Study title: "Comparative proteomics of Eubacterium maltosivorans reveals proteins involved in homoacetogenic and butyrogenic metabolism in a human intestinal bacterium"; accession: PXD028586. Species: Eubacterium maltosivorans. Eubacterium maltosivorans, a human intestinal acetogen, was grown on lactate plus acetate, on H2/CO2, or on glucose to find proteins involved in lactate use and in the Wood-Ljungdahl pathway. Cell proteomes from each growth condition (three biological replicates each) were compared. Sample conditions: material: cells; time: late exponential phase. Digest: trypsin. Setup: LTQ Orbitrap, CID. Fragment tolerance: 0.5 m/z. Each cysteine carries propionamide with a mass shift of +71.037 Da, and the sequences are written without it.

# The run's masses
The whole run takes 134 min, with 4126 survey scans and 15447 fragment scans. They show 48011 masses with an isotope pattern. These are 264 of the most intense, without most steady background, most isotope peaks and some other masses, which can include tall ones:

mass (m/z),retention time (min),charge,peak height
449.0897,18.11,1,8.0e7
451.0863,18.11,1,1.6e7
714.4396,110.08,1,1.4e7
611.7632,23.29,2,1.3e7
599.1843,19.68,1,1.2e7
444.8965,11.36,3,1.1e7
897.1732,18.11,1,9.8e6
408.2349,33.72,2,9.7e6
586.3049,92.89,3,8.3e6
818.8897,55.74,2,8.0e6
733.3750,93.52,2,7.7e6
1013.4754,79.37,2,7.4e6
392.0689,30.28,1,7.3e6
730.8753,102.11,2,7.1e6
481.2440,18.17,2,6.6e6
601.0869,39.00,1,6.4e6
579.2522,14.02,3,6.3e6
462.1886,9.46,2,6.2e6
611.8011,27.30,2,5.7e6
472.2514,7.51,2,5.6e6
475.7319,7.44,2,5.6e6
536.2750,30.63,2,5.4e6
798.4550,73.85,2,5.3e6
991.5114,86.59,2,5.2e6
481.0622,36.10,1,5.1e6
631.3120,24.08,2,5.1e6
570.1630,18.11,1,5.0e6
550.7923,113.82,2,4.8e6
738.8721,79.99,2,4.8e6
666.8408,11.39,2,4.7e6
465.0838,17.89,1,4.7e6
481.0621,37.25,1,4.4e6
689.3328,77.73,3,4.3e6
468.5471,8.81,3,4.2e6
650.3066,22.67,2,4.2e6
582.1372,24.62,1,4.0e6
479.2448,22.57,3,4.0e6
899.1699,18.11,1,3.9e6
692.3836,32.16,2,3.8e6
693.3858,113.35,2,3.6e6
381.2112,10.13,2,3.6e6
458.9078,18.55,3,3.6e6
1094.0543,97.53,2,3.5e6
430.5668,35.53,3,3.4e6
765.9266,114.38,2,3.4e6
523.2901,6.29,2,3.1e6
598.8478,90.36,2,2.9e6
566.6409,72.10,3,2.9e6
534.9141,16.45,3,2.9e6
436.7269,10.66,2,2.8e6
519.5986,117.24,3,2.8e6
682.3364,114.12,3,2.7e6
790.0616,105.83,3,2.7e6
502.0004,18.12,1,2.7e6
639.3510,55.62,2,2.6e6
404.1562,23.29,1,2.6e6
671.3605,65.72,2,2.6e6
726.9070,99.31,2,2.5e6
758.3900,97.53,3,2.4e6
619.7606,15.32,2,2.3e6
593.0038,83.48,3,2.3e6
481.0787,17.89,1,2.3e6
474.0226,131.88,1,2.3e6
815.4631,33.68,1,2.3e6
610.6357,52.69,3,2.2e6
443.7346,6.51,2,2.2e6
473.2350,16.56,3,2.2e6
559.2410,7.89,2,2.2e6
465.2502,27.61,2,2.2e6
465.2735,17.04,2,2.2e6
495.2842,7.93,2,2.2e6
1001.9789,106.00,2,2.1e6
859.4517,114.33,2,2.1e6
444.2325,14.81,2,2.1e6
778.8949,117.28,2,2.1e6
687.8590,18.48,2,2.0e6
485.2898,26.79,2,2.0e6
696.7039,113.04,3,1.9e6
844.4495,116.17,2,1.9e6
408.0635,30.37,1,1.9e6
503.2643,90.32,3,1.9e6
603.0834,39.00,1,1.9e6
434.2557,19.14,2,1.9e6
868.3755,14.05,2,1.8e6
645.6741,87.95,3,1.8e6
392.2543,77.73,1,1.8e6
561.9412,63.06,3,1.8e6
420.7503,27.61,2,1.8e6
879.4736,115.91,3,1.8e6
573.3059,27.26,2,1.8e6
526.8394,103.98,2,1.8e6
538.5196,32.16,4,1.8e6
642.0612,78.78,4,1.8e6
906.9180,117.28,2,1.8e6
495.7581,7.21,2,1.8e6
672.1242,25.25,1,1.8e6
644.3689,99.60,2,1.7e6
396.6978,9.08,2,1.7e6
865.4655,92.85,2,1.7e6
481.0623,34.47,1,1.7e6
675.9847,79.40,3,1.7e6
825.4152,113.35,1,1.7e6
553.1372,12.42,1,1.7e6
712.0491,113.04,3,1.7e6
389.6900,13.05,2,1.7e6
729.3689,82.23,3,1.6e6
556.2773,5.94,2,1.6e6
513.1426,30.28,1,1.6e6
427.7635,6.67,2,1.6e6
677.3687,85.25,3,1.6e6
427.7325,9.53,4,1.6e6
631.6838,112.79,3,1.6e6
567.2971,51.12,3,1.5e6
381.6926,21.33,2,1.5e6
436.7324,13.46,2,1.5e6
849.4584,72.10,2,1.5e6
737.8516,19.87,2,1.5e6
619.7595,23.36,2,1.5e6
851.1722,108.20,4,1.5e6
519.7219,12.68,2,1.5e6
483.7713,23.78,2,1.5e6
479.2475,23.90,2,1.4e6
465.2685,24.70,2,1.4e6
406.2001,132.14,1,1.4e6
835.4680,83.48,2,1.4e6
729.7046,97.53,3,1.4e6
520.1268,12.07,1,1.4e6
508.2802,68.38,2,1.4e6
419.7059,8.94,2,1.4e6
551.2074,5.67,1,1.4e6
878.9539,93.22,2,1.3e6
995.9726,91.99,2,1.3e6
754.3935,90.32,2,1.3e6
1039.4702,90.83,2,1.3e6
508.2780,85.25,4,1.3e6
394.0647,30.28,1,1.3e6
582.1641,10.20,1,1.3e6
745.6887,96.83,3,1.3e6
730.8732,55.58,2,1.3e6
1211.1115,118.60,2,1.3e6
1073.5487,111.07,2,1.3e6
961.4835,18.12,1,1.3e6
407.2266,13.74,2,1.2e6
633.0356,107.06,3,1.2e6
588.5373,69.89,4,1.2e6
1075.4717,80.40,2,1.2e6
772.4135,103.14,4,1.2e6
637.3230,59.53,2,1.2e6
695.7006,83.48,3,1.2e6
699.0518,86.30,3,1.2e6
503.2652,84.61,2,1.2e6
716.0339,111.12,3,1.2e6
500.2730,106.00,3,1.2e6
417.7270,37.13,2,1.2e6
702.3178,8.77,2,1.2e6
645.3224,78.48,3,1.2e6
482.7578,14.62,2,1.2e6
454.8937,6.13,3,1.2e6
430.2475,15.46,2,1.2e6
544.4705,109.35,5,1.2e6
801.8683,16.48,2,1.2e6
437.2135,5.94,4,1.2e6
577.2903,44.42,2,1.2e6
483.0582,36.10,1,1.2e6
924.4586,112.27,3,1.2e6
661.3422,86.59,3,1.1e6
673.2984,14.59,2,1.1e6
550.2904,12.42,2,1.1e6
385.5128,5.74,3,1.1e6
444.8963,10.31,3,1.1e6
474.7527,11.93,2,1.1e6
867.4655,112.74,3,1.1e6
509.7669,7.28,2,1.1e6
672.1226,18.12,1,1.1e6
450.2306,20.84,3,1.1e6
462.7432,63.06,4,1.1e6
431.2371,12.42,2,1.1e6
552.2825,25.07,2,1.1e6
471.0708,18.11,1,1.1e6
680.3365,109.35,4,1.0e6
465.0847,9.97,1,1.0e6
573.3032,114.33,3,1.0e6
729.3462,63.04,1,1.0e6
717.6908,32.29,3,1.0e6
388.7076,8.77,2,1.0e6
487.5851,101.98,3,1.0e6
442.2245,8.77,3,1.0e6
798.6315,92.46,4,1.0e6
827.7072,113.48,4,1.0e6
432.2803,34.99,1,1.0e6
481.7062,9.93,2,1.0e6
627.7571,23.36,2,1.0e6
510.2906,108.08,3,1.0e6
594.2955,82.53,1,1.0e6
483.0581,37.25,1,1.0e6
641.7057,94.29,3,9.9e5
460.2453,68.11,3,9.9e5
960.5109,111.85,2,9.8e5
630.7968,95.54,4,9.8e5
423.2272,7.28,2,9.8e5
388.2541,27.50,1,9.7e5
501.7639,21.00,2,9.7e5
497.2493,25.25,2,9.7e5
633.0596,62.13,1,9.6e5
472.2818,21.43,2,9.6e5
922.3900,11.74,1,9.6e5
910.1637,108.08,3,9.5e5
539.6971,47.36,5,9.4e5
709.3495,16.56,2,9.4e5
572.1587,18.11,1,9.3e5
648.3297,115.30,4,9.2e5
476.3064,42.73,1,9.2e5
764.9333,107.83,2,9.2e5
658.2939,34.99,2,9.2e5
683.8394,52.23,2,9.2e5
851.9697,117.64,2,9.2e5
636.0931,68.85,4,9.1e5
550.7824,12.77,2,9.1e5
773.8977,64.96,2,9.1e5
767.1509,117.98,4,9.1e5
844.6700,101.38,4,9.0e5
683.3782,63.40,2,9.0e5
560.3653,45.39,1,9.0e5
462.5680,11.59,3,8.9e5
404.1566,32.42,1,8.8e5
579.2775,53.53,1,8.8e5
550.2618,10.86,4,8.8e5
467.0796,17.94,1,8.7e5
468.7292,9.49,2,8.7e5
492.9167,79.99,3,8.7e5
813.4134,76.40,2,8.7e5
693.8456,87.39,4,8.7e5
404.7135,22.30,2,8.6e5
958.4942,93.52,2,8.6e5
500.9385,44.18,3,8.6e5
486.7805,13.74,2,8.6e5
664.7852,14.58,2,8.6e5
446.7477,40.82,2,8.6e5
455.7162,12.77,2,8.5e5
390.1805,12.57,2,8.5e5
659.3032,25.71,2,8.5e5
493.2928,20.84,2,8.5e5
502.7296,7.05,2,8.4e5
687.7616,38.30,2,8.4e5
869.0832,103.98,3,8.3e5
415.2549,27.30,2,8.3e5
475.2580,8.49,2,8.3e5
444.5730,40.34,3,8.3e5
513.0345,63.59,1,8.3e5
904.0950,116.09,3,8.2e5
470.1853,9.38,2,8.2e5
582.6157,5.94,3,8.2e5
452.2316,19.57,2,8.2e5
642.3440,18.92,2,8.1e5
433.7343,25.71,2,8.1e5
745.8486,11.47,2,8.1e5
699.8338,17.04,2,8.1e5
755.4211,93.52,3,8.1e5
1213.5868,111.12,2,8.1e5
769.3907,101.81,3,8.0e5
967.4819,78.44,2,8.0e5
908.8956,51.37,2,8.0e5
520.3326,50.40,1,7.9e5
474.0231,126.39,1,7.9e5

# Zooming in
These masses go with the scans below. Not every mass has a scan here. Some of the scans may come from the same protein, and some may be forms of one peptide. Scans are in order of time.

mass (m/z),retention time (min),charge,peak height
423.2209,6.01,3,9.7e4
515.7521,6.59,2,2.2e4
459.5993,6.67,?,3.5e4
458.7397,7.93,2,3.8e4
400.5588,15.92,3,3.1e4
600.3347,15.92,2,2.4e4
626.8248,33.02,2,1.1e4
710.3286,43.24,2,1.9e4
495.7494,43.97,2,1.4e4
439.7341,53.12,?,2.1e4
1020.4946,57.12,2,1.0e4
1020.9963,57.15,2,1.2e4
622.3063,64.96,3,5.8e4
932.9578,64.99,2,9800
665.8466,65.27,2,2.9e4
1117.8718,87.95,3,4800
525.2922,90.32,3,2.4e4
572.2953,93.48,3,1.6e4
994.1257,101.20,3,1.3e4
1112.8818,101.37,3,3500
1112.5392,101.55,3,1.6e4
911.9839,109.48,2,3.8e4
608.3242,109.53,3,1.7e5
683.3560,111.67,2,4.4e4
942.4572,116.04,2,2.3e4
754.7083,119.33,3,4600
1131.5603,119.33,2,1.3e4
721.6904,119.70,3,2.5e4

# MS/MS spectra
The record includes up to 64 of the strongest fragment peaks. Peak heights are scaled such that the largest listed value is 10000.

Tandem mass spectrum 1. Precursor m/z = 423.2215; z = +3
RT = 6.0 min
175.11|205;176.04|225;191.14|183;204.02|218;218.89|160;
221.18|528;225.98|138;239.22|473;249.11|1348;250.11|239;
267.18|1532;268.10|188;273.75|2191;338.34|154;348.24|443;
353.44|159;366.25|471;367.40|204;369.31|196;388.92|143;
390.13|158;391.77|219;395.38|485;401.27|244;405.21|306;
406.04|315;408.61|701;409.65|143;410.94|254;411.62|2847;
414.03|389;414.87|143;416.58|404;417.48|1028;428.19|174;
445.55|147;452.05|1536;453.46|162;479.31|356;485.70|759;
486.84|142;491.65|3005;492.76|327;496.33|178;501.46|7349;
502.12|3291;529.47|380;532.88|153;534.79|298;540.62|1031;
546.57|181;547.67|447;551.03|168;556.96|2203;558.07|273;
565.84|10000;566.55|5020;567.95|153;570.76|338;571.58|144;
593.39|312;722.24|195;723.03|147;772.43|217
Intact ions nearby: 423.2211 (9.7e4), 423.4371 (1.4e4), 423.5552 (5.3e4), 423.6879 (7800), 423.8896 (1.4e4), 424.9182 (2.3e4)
Shortlist:
1) HEVLNETNRR: 0.99
Source protein: Alpha/beta hydrolase (CPZ25_019210, A0A4P9CCE6)
What each peak is: y1 (175.11), a2 (239.22), b2-H2O (249.11), b2 (267.18), y4++ (273.75), b3-H2O (348.24), b3 (366.25), y6++ (395.38), prec-H2O+++ (417.48), y7++ (452.05), b4 (479.31), y8++ (501.46), y9-H2O++ (556.96), y9++ (565.84), b5 (593.39)

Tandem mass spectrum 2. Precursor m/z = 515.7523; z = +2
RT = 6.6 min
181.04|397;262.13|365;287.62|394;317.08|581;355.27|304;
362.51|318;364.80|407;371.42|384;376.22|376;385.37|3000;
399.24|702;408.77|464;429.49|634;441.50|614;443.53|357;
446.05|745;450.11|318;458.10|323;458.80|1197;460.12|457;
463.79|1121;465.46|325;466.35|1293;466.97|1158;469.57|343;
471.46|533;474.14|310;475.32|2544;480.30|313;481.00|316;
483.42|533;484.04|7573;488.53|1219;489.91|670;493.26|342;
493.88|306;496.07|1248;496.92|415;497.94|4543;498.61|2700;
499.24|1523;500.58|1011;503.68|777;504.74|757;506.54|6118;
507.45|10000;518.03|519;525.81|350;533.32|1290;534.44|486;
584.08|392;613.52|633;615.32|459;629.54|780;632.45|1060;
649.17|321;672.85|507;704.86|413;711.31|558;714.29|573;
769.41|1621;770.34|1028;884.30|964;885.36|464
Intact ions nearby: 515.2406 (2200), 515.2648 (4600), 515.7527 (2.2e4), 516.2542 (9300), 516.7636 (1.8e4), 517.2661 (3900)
Shortlist:
1) NM(ox)HVSEGLK: 0.99
Source protein: Ribosome hibernation promoting factor (raiA, A0A4P9CE77)
What each peak is: b2 (262.13), y7++ (385.37), b3 (399.24), y8++ (458.80), b4-H2O (480.30), b4 (497.94), prec-H2O++ (506.54), y5 (533.32), y5 M+1 (534.44), y6-NH3 (615.32), y6 (632.45), b6 (714.29), y7 (769.41), y7 M+1 (770.34), b8 (884.30), b8 M+1 (885.36)

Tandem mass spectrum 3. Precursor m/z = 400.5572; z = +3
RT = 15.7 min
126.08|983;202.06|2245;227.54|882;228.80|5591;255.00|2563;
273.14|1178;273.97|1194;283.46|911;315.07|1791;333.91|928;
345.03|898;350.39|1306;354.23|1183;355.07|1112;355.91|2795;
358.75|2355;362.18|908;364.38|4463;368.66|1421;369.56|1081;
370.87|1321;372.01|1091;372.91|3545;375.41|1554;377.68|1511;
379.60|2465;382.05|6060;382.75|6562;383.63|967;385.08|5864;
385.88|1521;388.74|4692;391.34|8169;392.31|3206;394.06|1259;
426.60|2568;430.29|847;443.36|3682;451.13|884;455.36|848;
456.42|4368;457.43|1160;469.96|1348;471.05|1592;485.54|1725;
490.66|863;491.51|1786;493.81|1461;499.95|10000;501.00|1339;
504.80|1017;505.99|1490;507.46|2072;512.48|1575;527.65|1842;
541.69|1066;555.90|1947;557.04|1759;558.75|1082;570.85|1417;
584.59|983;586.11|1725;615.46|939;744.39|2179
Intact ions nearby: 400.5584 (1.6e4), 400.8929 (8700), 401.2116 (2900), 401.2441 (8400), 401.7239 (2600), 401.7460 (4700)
Shortlist:
1) SNIKDGEPLVK: 0.99
Source protein: Biotin carboxyl carrier protein of acetyl-CoA carboxylase (accB, A0A4P9C5S3)
What each peak is: b2 (202.06), y4++ (228.80), b3 (315.07), b7++ (372.91), b4 or y8++ (443.36), y4 (456.42), y4 M+1 (457.43), y9++ (499.95), b10++ (527.65), b6 (615.46), b7 (744.39)

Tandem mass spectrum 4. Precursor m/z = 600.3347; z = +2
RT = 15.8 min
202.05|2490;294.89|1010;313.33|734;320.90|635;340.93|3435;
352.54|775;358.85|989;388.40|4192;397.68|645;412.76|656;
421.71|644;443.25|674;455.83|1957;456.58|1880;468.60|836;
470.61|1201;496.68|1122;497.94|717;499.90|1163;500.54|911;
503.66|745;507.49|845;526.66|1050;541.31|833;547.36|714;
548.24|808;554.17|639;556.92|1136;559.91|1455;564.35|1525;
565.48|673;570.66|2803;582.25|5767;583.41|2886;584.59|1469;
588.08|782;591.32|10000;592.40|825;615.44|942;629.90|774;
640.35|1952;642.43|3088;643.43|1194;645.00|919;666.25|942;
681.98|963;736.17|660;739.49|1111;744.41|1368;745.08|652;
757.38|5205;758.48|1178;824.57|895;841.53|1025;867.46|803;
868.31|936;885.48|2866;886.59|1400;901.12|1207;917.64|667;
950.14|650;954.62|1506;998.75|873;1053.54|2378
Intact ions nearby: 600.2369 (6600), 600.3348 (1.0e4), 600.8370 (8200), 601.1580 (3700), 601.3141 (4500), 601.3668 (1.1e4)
The same neutral mass as scan 3, in a different charge state and at about the same time. Recurring here: that scan's b2, b6, b7 and y9++.
Shortlist:
1) SNIKDGEPLVK: 0.99
Source protein: Biotin carboxyl carrier protein of acetyl-CoA carboxylase (accB, A0A4P9C5S3)
What each peak is: b2 (202.05), b4 (443.25), y9++ (499.90), b5-NH3 (541.31), y10++ (556.92), prec-H2O++ (591.32), b6 (615.44), y6 (642.43), y6 M+1 (643.43), b7 (744.41), y7 (757.38), y7 M+1 (758.48), b8 (841.53), y8-H2O (867.46), y8 (885.48), y8 M+1 (886.59), b9 (954.62), y9 (998.75), b10 (1053.54)

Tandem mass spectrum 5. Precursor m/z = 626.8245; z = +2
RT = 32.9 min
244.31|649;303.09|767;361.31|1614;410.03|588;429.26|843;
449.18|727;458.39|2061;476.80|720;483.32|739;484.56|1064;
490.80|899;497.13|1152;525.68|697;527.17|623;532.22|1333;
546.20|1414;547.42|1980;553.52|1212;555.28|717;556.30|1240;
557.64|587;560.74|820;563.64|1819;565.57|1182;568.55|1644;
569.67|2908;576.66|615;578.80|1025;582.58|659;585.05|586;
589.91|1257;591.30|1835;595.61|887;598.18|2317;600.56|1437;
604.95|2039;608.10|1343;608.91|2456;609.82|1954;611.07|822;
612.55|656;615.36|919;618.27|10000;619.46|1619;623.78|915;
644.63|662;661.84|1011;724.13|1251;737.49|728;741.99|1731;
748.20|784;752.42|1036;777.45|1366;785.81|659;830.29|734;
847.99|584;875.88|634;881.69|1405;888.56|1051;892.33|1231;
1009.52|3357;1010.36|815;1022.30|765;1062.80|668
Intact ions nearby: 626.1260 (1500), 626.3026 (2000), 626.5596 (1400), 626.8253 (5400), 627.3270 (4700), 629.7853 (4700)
Shortlist:
1) DKQEYIDTLK: 0.99
Source protein: Thioredoxin (trxA, A0A4P9C9C1)
What each peak is: b2 (244.31), y3 (361.31), y4-H2O (458.39), b4-H2O (483.32), y9++ (569.67), prec-H2O++ (618.27), y6 (752.42), b6 (777.45), y7 (881.69), b7 (892.33), y8 (1009.52), y8 M+1 (1010.36)

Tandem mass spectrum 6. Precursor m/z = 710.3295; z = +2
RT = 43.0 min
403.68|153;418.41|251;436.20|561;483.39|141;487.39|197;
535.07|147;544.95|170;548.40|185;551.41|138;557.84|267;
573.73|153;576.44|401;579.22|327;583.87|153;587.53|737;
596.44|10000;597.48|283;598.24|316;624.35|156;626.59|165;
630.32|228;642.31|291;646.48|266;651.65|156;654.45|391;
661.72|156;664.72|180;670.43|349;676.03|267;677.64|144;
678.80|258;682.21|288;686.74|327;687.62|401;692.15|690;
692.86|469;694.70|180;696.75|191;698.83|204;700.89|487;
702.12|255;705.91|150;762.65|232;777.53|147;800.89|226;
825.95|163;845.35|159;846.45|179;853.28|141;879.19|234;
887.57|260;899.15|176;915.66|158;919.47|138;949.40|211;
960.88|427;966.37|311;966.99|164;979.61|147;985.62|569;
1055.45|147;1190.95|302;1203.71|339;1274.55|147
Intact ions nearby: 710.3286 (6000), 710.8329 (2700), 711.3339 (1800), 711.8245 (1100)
Shortlist: unidentified

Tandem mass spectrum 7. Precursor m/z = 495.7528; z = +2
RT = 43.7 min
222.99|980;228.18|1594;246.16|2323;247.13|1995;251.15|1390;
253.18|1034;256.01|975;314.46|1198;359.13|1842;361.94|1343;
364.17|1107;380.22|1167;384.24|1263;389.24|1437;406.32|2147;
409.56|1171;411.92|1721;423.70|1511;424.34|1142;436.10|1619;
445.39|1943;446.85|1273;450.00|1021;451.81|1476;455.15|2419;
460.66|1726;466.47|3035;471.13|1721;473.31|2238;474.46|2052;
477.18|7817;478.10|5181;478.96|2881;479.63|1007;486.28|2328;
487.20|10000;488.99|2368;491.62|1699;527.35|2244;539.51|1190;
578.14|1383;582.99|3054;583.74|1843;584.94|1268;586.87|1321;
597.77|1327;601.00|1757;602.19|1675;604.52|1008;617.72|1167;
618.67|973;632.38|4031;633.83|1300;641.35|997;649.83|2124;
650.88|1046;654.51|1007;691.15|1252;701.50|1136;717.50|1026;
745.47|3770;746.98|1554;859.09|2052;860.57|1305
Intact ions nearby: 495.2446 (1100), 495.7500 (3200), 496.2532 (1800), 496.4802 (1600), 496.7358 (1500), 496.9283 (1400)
Shortlist:
1) MNINELEK: 0.95
Source protein: Biotin carboxyl carrier protein of acetyl-CoA carboxylase (accB, A0A4P9C5S3)
What each peak is: b2-H2O (228.18), b2 (246.16), b3 (359.13), y3 (389.24), b4 (473.31), prec-H2O++ (487.20), y5 (632.38), y6 (745.47)

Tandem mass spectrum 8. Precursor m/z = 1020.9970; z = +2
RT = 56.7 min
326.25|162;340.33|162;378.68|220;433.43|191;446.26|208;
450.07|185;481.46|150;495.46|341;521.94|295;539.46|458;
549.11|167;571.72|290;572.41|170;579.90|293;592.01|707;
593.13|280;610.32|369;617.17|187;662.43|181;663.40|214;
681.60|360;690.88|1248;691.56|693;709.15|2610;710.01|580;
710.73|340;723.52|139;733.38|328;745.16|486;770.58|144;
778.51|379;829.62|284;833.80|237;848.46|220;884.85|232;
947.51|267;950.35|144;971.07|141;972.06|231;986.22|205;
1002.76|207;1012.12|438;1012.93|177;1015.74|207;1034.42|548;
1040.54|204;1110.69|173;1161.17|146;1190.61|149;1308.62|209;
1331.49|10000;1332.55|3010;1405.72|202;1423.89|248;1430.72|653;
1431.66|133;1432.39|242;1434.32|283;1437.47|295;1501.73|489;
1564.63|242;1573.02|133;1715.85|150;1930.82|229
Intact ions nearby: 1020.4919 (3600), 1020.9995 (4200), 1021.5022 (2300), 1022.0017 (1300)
Shortlist:
1) EPVAAAAVPEASVDEAGEEAK picked at isotope +1: 0.99
Source protein: Biotin carboxyl carrier protein of acetyl-CoA carboxylase (accB, A0A4P9C5S3)
What each peak is: b6 (539.46), b7 (610.32), y7 (733.38), a9 (778.51), y8 (848.46), y9 (947.51), y10 (1034.42), y13 (1331.49), y13 M+1 (1332.55), y14 (1430.72), y14 M+1 (1431.66), y15 (1501.73), b17 (1564.63)

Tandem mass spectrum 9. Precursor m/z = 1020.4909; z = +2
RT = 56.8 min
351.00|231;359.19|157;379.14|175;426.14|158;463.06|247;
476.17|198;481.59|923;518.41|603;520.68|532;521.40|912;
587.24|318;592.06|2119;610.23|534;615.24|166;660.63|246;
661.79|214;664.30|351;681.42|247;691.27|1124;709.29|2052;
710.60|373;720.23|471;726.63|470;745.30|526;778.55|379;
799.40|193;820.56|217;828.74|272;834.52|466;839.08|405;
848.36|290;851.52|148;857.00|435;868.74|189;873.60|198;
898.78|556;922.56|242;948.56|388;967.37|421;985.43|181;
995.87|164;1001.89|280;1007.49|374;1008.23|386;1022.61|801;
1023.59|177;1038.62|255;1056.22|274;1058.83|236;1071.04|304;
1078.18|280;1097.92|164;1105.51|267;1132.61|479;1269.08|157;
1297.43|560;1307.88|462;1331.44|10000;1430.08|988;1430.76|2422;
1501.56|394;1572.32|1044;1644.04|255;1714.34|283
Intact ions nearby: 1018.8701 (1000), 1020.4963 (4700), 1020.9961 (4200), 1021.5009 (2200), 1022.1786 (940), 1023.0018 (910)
Shortlist:
1) EPVAAAAVPEASVDEAGEEAK: 0.99
Source protein: Biotin carboxyl carrier protein of acetyl-CoA carboxylase (accB, A0A4P9C5S3)
What each peak is: b4-H2O (379.14), y4 (476.17), b6-H2O (521.40), y6-NH3 (587.24), b7-H2O (592.06), b7 (610.23), a8 (681.42), b8-H2O (691.27), b8 (709.29), y8 (848.36), y11 (1105.51), y13 (1331.44), y14 (1430.76), y15 (1501.56), y16 (1572.32)

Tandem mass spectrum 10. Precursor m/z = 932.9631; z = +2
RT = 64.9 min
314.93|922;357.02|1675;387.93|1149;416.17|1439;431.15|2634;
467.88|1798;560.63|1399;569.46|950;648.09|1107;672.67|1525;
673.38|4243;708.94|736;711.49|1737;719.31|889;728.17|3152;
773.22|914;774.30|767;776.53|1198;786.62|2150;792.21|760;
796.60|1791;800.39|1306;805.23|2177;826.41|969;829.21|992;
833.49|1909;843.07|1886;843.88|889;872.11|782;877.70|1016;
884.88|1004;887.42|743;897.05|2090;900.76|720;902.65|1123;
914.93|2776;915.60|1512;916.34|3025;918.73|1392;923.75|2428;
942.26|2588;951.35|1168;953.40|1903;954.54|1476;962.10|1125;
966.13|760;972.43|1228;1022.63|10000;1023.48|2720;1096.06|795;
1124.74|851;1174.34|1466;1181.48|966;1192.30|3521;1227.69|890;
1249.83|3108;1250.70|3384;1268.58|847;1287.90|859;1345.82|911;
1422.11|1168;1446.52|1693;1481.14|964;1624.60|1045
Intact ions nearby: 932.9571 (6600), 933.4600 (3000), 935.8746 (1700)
Shortlist:
1) SLNEGDKVSFDIEQGAR: 0.99
Source protein: Cold-shock protein (CPZ25_014730, A0A4P9CAA3)
What each peak is: b3 (314.93), a4 (416.17), y4 (431.15), y6 (673.38), b13-H2O++ (708.94), y13++ (711.49), b8-NH3 (826.41), prec-H2O++ (923.75), y9 (1022.63), y9 M+1 (1023.48), b11 (1192.30), y11 (1249.83)

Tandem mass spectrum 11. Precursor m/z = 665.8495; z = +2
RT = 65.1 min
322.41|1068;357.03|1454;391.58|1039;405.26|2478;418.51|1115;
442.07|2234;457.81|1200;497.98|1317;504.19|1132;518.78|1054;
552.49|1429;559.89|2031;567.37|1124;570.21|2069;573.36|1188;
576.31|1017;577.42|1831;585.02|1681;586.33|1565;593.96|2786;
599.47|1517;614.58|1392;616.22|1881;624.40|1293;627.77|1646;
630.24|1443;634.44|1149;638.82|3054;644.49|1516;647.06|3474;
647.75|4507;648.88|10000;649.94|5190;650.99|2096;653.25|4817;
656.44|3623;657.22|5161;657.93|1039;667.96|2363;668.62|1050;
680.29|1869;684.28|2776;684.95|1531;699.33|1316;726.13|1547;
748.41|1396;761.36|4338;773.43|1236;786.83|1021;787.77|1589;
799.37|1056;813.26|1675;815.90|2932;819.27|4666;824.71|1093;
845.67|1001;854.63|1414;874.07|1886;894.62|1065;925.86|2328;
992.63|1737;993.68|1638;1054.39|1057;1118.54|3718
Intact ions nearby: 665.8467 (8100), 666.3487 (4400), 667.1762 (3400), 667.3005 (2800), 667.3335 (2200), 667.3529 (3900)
Shortlist:
1) IVEDINELTER: 0.99
Source protein: Alpha/beta hydrolase (CPZ25_019210, A0A4P9CCE6)
What each peak is: y3 (405.26), y9++ (559.89), b5 (570.21), y5-NH3 (630.24), y5 (647.06), prec-H2O++ (657.22), b6 (684.28), y6 (761.36), b7 (813.26), y9 (1118.54)

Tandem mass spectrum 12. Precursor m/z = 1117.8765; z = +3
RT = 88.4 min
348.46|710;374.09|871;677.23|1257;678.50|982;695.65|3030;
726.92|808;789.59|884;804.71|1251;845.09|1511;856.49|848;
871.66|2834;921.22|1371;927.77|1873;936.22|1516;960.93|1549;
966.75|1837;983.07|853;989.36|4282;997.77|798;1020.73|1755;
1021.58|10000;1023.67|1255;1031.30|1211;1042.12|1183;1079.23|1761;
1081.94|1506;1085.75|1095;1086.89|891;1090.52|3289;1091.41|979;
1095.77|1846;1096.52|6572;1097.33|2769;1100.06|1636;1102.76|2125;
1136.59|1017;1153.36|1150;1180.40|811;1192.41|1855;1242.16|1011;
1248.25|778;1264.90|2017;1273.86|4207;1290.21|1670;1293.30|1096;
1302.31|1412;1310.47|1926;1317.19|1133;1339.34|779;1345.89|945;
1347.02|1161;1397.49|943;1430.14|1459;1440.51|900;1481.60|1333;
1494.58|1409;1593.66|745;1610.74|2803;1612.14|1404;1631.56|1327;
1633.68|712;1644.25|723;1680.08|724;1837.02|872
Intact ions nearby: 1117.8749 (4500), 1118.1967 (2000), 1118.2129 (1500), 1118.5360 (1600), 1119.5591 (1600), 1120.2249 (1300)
Shortlist:
1) YAEEALKYN(deam)LDGLEPM(ox)EDYEEHPPKVVR: 0.65
2) YAEEALKYNLDGLEPM(ox)EDYEEHPPKVVR picked at isotope +1: 0.25
Either deamidation, or the instrument picked a heavier isotope.
Source protein: Ribosome hibernation promoting factor (raiA, A0A4P9CE77)
What each peak is for the first candidate: y6++ (348.46), b6 (677.23), y6-NH3 (678.50), y6 (695.65), y14++ (871.66), y15++ (936.22), y9 (1090.52), y9 M+1 (1091.41), y20++ (1192.41), y21++ (1273.86), y24++ (1430.14), y25++ (1494.58), b14-NH3 (1593.66), b14 (1610.74)

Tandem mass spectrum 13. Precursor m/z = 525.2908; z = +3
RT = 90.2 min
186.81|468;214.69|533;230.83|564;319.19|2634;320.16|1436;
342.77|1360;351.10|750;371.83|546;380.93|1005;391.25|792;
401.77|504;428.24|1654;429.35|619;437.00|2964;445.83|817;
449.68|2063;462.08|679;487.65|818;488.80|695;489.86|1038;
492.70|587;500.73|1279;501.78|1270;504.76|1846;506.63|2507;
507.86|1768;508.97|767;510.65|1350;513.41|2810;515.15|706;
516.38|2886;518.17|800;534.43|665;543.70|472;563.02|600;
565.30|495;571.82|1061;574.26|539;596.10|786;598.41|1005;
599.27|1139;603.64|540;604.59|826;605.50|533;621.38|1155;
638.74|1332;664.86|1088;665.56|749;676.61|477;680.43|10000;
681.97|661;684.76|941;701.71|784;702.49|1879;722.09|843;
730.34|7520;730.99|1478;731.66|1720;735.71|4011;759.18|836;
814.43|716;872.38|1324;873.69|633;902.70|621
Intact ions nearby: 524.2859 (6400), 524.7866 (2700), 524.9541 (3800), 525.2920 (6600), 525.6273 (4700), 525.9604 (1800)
Shortlist:
1) DRDITTPVLMLTAK: 0.60
2) another sequence or form: 0.40
Source protein: Stage 0 sporulation protein A homolog (CPZ25_001670, A0A4P9C3X5), if the peptide is right
What each peak is: y3 (319.19), y8++ (437.00), b8++ (449.68), y9++ (487.65), b9++ (506.63), b10++ (571.82), y6 (676.61), b6 (702.49), y13++ (730.34), y8 (872.38)

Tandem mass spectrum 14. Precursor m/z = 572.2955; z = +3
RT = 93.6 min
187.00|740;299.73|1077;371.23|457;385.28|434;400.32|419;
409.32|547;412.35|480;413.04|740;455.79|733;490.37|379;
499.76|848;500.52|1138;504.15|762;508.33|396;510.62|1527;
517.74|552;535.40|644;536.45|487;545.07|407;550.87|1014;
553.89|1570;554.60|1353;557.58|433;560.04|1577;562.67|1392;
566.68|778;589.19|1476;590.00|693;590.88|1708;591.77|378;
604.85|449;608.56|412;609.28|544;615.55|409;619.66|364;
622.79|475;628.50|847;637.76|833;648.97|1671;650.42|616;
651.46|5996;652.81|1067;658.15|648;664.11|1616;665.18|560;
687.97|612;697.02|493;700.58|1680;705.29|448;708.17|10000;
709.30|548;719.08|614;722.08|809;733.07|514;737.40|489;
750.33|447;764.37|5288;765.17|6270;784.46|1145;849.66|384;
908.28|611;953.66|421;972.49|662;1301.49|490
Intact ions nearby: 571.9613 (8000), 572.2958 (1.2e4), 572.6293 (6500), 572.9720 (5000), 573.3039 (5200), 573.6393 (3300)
Shortlist:
1) GEIISFEDVSFNTKK picked at isotope +1: 0.99
Source protein: Stage 0 sporulation protein A homolog (CPZ25_001670, A0A4P9C3X5)
What each peak is: y7++ (412.35), y4 (490.37), b5 (500.52), y5 (637.76), y11++ (651.46), y12++ (708.17), y13++ (764.37), b14++ (784.46)

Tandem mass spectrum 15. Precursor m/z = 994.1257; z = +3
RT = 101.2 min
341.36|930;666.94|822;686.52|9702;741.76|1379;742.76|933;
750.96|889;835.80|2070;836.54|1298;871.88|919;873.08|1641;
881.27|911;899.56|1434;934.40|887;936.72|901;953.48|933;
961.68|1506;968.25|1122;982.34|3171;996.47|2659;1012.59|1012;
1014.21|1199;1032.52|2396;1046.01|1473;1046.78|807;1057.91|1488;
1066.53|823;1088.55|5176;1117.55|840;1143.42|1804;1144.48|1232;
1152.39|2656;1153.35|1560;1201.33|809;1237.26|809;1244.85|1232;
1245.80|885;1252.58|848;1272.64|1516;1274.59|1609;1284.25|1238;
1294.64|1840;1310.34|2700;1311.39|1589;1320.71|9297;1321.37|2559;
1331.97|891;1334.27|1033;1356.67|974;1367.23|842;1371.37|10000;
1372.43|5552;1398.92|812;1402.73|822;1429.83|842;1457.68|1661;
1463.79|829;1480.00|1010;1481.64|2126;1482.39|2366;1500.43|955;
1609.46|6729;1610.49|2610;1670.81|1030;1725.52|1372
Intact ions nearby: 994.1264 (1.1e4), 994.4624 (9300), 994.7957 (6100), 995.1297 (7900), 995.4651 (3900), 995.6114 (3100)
Shortlist:
1) YAEEALKYNLDGLEPMEDYEEHPPK: 0.99
Source protein: Ribosome hibernation promoting factor (raiA, A0A4P9CE77)
What each peak is: y11++ (686.52), y12-H2O++ (741.76), y12++ (750.96), y14++ (835.80), y22+++ (873.08), y7-H2O (881.27), b8 (968.25), y8 (1014.21), b18-H2O++ (1032.52), y18++ (1088.55), y9 (1143.42), y9 M+1 (1144.48), y19++ (1152.39), y21++ (1244.85), y10 (1274.59), b11 (1310.34), b11 M+1 (1311.39), b22++ (1320.71), y11 (1371.37), y11 M+1 (1372.43), y12 (1500.43), b14 (1609.46), b14 M+1 (1610.49)

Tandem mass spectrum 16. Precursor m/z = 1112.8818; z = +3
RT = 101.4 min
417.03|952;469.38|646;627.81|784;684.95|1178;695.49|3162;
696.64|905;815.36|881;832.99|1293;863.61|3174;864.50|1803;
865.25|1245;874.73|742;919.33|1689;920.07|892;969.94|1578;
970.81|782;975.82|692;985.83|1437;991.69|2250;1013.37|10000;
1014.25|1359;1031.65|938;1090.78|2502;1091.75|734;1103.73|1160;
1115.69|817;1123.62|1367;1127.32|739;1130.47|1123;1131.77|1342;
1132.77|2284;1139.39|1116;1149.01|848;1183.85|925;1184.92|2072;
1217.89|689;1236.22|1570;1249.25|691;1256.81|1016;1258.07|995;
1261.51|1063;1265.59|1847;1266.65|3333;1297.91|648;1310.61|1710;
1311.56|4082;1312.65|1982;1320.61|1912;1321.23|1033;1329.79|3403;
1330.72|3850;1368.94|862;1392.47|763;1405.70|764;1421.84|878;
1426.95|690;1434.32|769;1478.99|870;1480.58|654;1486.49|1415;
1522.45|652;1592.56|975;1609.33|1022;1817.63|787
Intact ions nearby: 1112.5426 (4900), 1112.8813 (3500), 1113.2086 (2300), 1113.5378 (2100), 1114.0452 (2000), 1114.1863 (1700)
Shortlist:
1) YAEEALKYNLDGLEPMEDYEEHPPKVVR picked at isotope +2: 0.99
Source protein: Ribosome hibernation promoting factor (raiA, A0A4P9CE77)
What each peak is: y7++ (417.03), y10++ (627.81), y6 (695.49), y6 M+1 (696.64), y14++ (863.61), y17++ (1013.37), y9 (1090.78), y9 M+1 (1091.75), y19++ (1127.32), y21-H2O++ (1256.81), y21++ (1265.59), b11 (1310.61), b22-H2O++ (1311.56), y22++ (1329.79), y11 or b23++ (1368.94), y24++ (1421.84), y25++ (1486.49), b26-H2O++ (1522.45)

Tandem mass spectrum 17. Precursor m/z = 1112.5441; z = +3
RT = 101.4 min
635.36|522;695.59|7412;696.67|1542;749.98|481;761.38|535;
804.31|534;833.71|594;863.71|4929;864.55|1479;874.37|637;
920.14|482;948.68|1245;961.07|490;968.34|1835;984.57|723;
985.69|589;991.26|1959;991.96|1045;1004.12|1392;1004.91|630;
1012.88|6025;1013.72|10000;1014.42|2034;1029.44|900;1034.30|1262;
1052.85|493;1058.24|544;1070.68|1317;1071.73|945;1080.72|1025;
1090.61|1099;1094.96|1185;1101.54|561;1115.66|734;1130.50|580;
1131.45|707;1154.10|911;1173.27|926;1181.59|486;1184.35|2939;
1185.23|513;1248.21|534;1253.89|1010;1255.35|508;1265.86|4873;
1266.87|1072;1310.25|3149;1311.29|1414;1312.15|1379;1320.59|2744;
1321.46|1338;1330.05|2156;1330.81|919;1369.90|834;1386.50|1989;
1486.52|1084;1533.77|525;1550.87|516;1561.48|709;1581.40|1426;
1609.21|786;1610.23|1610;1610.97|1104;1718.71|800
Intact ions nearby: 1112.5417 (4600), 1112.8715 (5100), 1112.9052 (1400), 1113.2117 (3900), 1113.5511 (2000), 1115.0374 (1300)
Shortlist:
1) YAEEALKYNLDGLEPMEDYEEHPPKVVR picked at isotope +1: 0.75
2) YAEEALKYN(deam)LDGLEPMEDYEEHPPKVVR: 0.10
3) another sequence or form: 0.15
Either deamidation, or the instrument picked a heavier isotope.
Source protein: Ribosome hibernation promoting factor (raiA, A0A4P9CE77)
What each peak is for the first candidate: y6 (695.59), y6 M+1 (696.67), y14++ (863.71), b8 (968.34), y25+++ (991.26), y17-H2O++ (1004.12), y17++ (1012.88), y26+++ (1034.30), y18++ (1070.68), y9 (1090.61), y20++ (1184.35), y10 (1253.89), y21++ (1265.86), b22++ (1320.59), y22++ (1330.05), y23++ (1386.50), y25++ (1486.52), y26++ (1550.87)

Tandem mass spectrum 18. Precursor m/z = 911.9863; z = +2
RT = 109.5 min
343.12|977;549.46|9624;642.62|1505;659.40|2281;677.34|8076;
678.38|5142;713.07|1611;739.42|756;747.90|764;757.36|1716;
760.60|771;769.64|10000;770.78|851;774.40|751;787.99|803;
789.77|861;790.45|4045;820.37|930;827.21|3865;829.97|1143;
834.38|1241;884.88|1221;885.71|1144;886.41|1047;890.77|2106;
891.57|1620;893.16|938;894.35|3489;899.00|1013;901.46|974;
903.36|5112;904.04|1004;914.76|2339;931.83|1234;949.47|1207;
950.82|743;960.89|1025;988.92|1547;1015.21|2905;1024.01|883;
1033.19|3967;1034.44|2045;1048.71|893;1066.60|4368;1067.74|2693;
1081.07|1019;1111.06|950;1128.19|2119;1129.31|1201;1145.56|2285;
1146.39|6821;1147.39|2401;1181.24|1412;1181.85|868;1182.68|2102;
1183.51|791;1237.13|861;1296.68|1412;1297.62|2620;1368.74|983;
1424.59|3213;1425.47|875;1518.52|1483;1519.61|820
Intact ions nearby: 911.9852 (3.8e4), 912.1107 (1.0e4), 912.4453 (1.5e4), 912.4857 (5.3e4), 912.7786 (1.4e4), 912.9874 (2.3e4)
Shortlist:
1) GLDLGADDYLIKPFSAK: 0.99
Source protein: Stage 0 sporulation protein A homolog (CPZ25_001670, A0A4P9C3X5)
What each peak is: y5 (549.46), y6-H2O (659.40), y6 (677.34), y13++ (713.07), b8-H2O (739.42), b8 (757.36), y14-H2O++ (760.60), y14++ (769.64), y7 (790.45), y15++ (827.21), y8-NH3 (886.41), b10 (1033.19), y9 (1066.60), y9 M+1 (1067.74), b11 (1146.39), b11 M+1 (1147.39), y10 (1181.85), y11 (1296.68), y13 (1424.59), y13 M+1 (1425.47)

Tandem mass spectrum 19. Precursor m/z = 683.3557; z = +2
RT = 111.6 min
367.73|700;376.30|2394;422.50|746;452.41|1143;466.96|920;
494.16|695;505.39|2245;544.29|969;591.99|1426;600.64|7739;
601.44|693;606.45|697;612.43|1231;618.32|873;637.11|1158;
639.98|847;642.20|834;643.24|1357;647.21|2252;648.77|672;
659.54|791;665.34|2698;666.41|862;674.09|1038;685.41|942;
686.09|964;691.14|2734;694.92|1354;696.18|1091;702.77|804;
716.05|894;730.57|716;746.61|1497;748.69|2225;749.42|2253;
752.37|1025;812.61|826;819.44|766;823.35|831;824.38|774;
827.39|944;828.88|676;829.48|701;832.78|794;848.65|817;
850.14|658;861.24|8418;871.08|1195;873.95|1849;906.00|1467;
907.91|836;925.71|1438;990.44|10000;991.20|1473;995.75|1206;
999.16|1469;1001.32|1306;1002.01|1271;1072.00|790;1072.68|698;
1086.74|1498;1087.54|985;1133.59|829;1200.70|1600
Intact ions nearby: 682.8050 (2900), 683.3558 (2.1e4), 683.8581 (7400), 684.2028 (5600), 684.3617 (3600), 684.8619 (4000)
Shortlist:
1) KDGNYGLIEPIF: 0.90
Source protein: Ribosome hibernation promoting factor (raiA, A0A4P9CE77)
What each peak is: y3 (376.30), y4 (505.39), y5 or b6-NH3 (618.32), b7-H2O (730.57), b8 (861.24), b9 (990.44), b11 (1200.70)

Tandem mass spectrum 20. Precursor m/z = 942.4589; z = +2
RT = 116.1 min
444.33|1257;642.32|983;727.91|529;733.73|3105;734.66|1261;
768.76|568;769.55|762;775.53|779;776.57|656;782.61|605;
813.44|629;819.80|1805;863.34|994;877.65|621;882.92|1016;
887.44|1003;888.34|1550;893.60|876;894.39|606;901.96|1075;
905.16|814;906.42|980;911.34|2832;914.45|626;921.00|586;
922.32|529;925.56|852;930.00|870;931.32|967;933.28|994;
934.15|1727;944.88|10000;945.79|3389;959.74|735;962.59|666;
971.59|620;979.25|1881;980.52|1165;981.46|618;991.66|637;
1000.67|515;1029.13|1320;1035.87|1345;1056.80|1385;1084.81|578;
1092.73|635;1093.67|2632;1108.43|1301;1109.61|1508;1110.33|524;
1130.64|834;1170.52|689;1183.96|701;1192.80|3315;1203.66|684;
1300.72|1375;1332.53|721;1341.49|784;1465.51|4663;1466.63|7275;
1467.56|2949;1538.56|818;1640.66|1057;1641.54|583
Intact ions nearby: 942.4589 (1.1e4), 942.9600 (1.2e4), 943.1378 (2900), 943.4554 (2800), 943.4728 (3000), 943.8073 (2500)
Shortlist:
1) FVTAPFLEGFEDESAPK: 0.99
Source protein: Peptidase S8/S53 domain-containing protein (CPZ25_007985, A0A4P9C762)
What each peak is: y13++ (733.73), y14++ (768.76), y15++ (819.80), b8-H2O (887.44), b8 or y8-NH3 (905.16), y8 (922.32), prec-H2O++ (933.28), b9 (962.59), y9 (979.25), y10 (1108.43), b10 (1109.61), y11-H2O (1203.66), y13 (1465.51), b15 (1640.66), b15 M+1 (1641.54)

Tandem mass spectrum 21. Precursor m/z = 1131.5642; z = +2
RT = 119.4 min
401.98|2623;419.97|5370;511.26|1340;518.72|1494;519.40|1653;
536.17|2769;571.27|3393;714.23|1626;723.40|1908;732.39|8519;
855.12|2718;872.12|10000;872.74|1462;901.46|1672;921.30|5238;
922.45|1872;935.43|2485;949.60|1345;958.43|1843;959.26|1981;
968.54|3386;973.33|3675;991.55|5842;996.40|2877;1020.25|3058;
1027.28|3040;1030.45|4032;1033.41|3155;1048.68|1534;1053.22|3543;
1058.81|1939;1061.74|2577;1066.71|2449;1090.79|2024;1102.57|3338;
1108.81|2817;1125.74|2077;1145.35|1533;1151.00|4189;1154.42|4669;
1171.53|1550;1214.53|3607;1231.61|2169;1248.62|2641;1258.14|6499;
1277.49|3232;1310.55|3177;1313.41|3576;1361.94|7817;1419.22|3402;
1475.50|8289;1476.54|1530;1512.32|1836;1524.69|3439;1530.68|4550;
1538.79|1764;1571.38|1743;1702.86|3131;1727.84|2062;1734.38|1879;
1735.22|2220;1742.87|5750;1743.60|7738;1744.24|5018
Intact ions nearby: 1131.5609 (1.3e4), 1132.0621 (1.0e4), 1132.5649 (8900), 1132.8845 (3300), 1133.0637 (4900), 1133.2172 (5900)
Shortlist:
1) MPADLPIYLISGGSDPVSNMGK: 0.90
Source protein: Alpha/beta hydrolase (CPZ25_019210, A0A4P9CCE6)
What each peak is: y5 (536.17), y7-H2O (714.23), y7 (732.39), b8 (901.46), y10 (991.55), b9-H2O (996.40), y11 (1048.68), b11 (1214.53), y13-NH3 (1231.61), y13 (1248.62), y14 (1361.94), y15 (1524.69), b15 (1530.68)

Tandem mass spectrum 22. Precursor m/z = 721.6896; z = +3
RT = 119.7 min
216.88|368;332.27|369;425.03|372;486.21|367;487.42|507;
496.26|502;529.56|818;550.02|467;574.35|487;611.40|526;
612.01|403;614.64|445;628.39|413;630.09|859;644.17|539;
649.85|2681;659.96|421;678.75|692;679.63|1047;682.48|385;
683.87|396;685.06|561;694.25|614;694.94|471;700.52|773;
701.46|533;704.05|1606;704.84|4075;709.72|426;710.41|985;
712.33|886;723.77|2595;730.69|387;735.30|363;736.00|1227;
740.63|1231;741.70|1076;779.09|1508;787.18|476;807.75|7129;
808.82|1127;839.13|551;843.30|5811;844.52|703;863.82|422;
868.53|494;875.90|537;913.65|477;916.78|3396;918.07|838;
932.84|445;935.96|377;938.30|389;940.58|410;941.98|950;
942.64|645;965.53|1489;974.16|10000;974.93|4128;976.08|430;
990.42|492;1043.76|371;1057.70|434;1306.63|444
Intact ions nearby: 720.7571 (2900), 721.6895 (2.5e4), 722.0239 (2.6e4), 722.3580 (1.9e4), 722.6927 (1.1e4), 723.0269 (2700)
Shortlist:
1) SEDM(ox)AGSIEAVVDKLEGQLR: 0.99
Source protein: Ribosome hibernation promoting factor (raiA, A0A4P9CE77)
What each peak is: b3 (332.27), y9++ (529.56), y11++ (614.64), y18+++ (649.85), b7 (694.25), y14++ (779.09), y15++ (807.75), y16++ or y7 (843.30), y17++ (916.78), y8-H2O (940.58), y18++ (974.16), y9 (1057.70)

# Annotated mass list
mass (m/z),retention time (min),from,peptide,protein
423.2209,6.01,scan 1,HEVLNETNRR,Alpha/beta hydrolase (A0A4P9CCE6)
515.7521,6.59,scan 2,NM(ox)HVSEGLK,raiA
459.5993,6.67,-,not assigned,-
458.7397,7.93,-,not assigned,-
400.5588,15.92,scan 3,SNIKDGEPLVK,accB
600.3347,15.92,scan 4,SNIKDGEPLVK,accB
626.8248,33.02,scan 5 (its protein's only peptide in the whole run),DKQEYIDTLK,trxA (rests on one peptide)
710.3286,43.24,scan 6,not assigned,-
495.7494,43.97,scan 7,MNINELEK,accB
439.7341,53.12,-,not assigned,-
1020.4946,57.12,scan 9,EPVAAAAVPEASVDEAGEEAK,accB
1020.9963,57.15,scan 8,EPVAAAAVPEASVDEAGEEAK picked at isotope +1,accB
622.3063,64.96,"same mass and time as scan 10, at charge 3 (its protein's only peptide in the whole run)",SLNEGDKVSFDIEQGAR,Cold-shock protein (A0A4P9CAA3) (rests on one peptide)
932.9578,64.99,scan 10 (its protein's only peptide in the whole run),SLNEGDKVSFDIEQGAR,Cold-shock protein (A0A4P9CAA3) (rests on one peptide)
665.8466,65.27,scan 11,IVEDINELTER,Alpha/beta hydrolase (A0A4P9CCE6)
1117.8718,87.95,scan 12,YAEEALKYN(deam)LDGLEPM(ox)EDYEEHPPKVVR (uncertain),raiA
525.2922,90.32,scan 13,DRDITTPVLMLTAK (uncertain),"Stage 0 sporulation protein A homolog (A0A4P9C3X5), if the peptide is right"
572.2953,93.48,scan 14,GEIISFEDVSFNTKK picked at isotope +1,Stage 0 sporulation protein A homolog (A0A4P9C3X5)
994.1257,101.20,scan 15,YAEEALKYNLDGLEPMEDYEEHPPK,raiA
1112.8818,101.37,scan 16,YAEEALKYNLDGLEPMEDYEEHPPKVVR picked at isotope +2,raiA
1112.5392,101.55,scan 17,YAEEALKYNLDGLEPMEDYEEHPPKVVR picked at isotope +1 (uncertain),raiA
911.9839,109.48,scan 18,GLDLGADDYLIKPFSAK,Stage 0 sporulation protein A homolog (A0A4P9C3X5)
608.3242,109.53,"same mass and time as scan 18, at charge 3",GLDLGADDYLIKPFSAK,Stage 0 sporulation protein A homolog (A0A4P9C3X5)
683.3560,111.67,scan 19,KDGNYGLIEPIF,raiA
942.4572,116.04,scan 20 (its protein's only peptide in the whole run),FVTAPFLEGFEDESAPK,Peptidase S8/S53 domain-containing protein (A0A4P9C762) (rests on one peptide)
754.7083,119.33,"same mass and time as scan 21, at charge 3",MPADLPIYLISGGSDPVSNMGK,Alpha/beta hydrolase (A0A4P9CCE6)
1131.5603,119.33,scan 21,MPADLPIYLISGGSDPVSNMGK,Alpha/beta hydrolase (A0A4P9CCE6)
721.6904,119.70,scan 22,SEDM(ox)AGSIEAVVDKLEGQLR,raiA

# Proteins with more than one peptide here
- Scans 1, 11 and 21: 3 peptides of Alpha/beta hydrolase (CPZ25_019210, A0A4P9CCE6). These scans cover residues 89-99, 238-259 and 286-295 of its 309 residues.
- Scans 2, 12, 15, 16, 17, 19 and 22: 5 peptides of Ribosome hibernation promoting factor (raiA, A0A4P9CE77). These scans cover residues 9-17, 67-86, 96-123 and 166-177 of its 177 residues.
- Scans 3, 4, 7, 8 and 9: 3 peptides of Biotin carboxyl carrier protein of acetyl-CoA carboxylase (accB, A0A4P9C5S3). These scans cover residues 1-8, 49-69 and 84-94 of its 149 residues.
- Scans 14 and 18: 2 peptides of Stage 0 sporulation protein A homolog (CPZ25_001670, A0A4P9C3X5). These scans cover residues 90-106 and 125-139 of its 222 residues. Scan 13 may belong here too.